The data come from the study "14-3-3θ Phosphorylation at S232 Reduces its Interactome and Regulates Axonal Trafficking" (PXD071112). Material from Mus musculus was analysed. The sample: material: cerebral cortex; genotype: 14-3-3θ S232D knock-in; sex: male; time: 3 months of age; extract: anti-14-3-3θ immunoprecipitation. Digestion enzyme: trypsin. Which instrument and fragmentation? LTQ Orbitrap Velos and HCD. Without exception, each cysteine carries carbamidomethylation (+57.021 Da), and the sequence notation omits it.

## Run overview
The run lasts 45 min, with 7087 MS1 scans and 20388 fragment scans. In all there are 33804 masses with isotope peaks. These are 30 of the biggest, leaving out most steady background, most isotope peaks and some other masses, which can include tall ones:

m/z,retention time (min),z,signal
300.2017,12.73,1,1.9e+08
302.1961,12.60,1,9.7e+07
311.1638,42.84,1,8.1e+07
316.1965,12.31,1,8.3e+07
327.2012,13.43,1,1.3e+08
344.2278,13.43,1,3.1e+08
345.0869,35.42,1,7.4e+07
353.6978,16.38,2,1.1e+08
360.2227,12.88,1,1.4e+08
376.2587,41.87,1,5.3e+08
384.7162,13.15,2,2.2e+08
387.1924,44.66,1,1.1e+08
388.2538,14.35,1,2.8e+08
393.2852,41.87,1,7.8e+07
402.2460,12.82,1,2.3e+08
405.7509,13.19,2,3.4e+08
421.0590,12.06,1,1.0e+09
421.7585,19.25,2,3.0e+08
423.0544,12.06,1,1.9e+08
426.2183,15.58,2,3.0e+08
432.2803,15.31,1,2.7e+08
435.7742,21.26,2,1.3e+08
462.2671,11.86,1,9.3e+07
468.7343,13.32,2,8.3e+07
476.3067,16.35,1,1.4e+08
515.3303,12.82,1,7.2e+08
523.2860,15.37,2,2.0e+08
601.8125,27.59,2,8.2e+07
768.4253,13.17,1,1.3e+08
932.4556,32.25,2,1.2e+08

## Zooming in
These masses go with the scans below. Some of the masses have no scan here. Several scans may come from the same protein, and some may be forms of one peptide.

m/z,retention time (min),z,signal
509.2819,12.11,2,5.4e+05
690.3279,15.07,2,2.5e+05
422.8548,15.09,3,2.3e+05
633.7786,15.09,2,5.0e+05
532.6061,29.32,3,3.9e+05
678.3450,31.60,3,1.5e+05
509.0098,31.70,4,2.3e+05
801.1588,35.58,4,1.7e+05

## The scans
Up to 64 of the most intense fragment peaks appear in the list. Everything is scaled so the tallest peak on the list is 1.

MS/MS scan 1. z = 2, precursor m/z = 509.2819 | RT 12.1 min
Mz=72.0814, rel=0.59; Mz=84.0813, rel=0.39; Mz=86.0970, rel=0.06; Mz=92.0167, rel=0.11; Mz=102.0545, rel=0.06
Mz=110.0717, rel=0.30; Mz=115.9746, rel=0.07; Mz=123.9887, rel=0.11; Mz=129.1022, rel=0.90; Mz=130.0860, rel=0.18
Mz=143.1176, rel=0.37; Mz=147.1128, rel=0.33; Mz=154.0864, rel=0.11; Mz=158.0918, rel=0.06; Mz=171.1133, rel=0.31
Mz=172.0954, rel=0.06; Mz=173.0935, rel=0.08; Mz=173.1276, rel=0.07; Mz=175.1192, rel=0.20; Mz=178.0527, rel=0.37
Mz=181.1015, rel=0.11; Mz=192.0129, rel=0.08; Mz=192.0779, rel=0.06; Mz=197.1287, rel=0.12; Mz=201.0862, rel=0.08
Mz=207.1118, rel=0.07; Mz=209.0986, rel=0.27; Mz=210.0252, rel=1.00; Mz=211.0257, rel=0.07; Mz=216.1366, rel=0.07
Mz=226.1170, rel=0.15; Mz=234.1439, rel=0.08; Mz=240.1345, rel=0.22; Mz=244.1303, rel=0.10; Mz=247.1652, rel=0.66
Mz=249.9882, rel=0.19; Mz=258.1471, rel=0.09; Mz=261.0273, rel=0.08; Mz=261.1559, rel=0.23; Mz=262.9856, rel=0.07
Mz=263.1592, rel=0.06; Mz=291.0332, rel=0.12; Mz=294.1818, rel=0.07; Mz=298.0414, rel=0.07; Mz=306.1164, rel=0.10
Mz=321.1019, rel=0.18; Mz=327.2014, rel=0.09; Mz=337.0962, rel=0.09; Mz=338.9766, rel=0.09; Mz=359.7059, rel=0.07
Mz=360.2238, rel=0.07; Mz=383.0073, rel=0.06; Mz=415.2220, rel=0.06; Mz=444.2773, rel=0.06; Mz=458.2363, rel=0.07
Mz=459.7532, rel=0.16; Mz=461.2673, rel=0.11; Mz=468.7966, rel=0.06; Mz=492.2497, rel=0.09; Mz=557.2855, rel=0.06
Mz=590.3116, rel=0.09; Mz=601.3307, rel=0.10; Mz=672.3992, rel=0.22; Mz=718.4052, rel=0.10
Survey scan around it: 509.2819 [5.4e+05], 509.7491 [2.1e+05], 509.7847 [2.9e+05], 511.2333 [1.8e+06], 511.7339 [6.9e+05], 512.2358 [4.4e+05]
Ions assigned:
imm. V 72.0814
imm. K-NH3 84.0813
imm. E 102.0545
y1-H2O 129.1022
y1-NH3 130.0860
a2 143.1176
y1 147.1128
b2 171.1133
y2-NH3 244.1303
y2 261.1559
y6(2+) 359.7059
y3 360.2238
y7-H2O(2+) 415.2220
y8(2+) 459.7532
y4 461.2673
b5 557.2855
y5 590.3116
y6 718.4052
Assignment: VAEKETVNK
Estimated probability: 0.99

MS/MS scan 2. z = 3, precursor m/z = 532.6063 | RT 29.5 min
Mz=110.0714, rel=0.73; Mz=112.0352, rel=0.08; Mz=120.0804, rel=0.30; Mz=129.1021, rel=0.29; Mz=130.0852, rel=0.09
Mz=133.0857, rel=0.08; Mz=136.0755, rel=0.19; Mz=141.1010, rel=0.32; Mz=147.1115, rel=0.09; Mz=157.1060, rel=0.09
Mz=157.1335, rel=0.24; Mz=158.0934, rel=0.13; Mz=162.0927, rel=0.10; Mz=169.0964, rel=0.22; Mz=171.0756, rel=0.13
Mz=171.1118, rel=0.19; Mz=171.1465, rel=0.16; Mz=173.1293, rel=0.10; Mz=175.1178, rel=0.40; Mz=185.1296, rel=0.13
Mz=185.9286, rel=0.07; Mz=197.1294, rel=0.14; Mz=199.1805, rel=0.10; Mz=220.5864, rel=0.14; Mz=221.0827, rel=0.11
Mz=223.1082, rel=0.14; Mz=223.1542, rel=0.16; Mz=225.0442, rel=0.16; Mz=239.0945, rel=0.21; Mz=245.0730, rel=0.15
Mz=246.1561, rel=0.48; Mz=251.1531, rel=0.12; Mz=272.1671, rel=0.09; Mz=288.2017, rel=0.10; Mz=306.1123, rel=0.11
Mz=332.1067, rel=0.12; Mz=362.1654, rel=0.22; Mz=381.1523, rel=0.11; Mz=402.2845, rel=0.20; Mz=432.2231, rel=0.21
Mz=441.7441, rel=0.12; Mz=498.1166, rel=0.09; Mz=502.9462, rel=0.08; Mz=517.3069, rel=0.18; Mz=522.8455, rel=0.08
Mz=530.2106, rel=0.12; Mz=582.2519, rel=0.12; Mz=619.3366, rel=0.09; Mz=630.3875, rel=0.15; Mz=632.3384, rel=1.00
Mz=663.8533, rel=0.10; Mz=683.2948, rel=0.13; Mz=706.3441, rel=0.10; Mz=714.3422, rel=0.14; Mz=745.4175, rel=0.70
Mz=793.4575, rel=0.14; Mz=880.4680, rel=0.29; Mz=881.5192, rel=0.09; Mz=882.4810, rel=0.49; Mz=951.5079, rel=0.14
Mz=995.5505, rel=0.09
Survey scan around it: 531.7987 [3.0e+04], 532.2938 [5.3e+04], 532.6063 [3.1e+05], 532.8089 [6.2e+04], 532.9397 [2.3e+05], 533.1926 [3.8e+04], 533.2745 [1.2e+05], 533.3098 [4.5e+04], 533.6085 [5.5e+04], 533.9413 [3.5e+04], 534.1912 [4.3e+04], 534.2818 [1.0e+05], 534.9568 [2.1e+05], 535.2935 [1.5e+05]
Ions assigned:
imm. H 110.0714
a2 141.1010
y1-NH3 158.0934
b2 169.0964
y1 175.1178
y2 246.1561
int SDE 332.1067
y4 432.2231
y8(2+) 441.7441
int PTSDE 530.2106
y6 632.3384
b7 714.3422
y7 745.4175
y8 882.4810
y9 995.5505
Assignment: APTSDEIHITVGEAR
Estimated probability: 0.99

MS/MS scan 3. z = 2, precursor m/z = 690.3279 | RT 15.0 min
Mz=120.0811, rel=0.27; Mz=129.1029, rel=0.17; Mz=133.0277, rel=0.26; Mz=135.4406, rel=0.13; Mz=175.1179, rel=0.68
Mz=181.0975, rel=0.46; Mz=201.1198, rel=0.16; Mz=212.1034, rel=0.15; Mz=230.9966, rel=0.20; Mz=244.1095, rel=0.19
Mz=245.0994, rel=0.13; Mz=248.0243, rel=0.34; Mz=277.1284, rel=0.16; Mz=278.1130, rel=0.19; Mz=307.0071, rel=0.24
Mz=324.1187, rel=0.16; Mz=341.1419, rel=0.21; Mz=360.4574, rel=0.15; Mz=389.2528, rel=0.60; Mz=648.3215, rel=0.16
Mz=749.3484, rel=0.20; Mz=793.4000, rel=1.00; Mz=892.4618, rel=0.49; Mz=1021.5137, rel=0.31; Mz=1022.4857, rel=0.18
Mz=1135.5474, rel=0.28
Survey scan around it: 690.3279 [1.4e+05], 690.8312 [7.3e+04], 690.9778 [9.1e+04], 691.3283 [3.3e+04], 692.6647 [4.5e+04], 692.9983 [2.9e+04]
Ions assigned:
y1 175.1179
b2-CH4SO 181.0975
int PN 212.1034
b2 245.0994
int PNE 341.1419
y3 389.2528
y7 793.4000
y8 892.4618
y9 1021.5137
y10 1135.5474
Assignment: M(ox)PNEVTSTDTIR
Estimated probability: 0.99

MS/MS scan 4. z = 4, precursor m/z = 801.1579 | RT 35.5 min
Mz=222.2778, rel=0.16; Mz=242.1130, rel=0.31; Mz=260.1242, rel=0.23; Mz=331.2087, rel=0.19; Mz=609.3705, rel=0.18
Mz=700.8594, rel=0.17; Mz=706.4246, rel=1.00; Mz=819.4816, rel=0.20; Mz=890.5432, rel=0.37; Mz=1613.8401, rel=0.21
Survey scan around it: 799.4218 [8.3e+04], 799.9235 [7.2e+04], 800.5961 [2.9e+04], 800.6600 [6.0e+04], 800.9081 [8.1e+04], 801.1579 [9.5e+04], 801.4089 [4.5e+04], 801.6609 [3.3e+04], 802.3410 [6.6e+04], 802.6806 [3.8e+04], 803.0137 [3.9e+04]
Ions assigned:
b13(2+) 700.8594
y6 706.4246
Assignment: LCYLIGQHGASLSSYLQGMKEASSLVIM(ox)K with an M+1 precursor
Estimated probability: 0.25
Next best: LCYLIGQHGASLSSYLQGM(ox)KEASSLVIMK with an M+1 precursor [0.05]; another sequence or form [0.70]
The fragments leave the site open.

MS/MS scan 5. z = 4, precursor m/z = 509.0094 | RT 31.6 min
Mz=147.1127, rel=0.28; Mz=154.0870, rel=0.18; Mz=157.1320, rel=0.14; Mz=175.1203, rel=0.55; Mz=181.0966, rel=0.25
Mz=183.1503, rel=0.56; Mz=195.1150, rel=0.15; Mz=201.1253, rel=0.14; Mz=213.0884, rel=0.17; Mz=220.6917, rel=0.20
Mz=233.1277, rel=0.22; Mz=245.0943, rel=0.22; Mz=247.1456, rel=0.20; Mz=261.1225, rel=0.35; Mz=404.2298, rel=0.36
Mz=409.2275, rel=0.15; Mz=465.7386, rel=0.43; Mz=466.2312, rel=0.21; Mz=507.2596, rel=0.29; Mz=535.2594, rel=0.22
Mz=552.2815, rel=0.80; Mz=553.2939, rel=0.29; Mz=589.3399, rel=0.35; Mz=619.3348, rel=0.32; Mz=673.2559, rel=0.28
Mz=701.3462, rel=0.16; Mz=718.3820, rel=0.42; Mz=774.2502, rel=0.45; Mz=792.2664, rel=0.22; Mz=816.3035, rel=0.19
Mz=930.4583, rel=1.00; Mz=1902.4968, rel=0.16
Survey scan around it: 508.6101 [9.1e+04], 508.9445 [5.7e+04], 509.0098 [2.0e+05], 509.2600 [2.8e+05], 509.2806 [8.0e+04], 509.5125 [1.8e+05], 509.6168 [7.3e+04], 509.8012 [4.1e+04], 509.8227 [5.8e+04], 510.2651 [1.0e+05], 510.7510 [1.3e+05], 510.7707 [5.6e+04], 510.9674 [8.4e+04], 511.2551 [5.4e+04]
Ions assigned:
y1 175.1203
b3(2+) 195.1150
int PD 213.0884
y4 404.2298
y9(2+) 465.7386
b4-NH3 535.2594
b4 552.2815
y6 589.3399
y12(2+) 619.3348
y7-NH3 701.3462
y7 718.3820
y9 930.4583
Assignment: KYPYPM(ox)PPLPDEGKTAGR
Estimated probability: 0.90

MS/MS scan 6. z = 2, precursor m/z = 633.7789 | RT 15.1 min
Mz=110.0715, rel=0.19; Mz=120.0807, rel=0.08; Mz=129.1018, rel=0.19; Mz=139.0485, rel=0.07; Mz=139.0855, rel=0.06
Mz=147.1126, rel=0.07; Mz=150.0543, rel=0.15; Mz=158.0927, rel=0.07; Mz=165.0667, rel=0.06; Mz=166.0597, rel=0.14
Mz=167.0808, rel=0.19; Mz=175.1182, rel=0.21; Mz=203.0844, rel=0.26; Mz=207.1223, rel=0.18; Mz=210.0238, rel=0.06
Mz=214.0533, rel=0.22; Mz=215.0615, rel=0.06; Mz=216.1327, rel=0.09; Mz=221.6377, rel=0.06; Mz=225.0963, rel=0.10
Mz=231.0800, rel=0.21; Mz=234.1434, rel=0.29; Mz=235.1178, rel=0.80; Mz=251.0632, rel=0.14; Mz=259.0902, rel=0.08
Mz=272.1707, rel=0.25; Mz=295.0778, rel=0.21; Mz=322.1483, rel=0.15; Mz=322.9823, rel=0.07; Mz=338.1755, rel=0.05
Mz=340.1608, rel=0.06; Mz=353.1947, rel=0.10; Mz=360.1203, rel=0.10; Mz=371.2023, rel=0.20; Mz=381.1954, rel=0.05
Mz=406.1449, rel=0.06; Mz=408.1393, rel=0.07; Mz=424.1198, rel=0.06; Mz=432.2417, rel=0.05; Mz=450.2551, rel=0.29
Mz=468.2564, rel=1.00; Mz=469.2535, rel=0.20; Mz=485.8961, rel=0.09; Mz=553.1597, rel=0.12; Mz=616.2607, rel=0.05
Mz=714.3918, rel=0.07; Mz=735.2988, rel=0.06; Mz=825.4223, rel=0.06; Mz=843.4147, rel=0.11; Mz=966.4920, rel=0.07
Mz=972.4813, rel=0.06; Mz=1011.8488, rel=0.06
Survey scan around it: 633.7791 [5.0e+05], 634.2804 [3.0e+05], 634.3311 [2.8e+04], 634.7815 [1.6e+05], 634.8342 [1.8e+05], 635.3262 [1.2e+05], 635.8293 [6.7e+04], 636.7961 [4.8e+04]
Ions assigned:
imm. H 110.0715
imm. F 120.0807
y1-H2O 129.1018
y1 147.1126
y2-H2O 216.1327
b2-CH4SO 231.0800
y2 234.1434
b2 295.0778
int PHS 322.1483
y3-H2O 353.1947
b3-CH4SO 360.1203
y3 371.2023
b3 424.1198
y4 468.2564
b4 553.1597
y6 714.3918
b6-CH4SO 735.2988
y7-H2O 825.4223
y8 972.4813
Assignment: M(ox)M(ox)EEFVPHSK
Estimated probability: 0.99

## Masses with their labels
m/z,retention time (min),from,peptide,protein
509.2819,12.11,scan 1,VAEKETVNK,Bcr
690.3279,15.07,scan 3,M(ox)PNEVTSTDTIR,Skt
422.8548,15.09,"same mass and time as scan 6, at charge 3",M(ox)M(ox)EEFVPHSK,Nckap1
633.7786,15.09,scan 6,M(ox)M(ox)EEFVPHSK,Nckap1
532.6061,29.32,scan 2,APTSDEIHITVGEAR,Prkcg
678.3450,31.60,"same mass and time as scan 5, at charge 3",KYPYPM(ox)PPLPDEGKTAGR,Adam22
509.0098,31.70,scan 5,KYPYPM(ox)PPLPDEGKTAGR,Adam22
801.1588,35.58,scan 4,LCYLIGQHGASLSSYLQGMKEASSLVIM(ox)K with an M+1 precursor (only a guess),"Als2, if the peptide is right"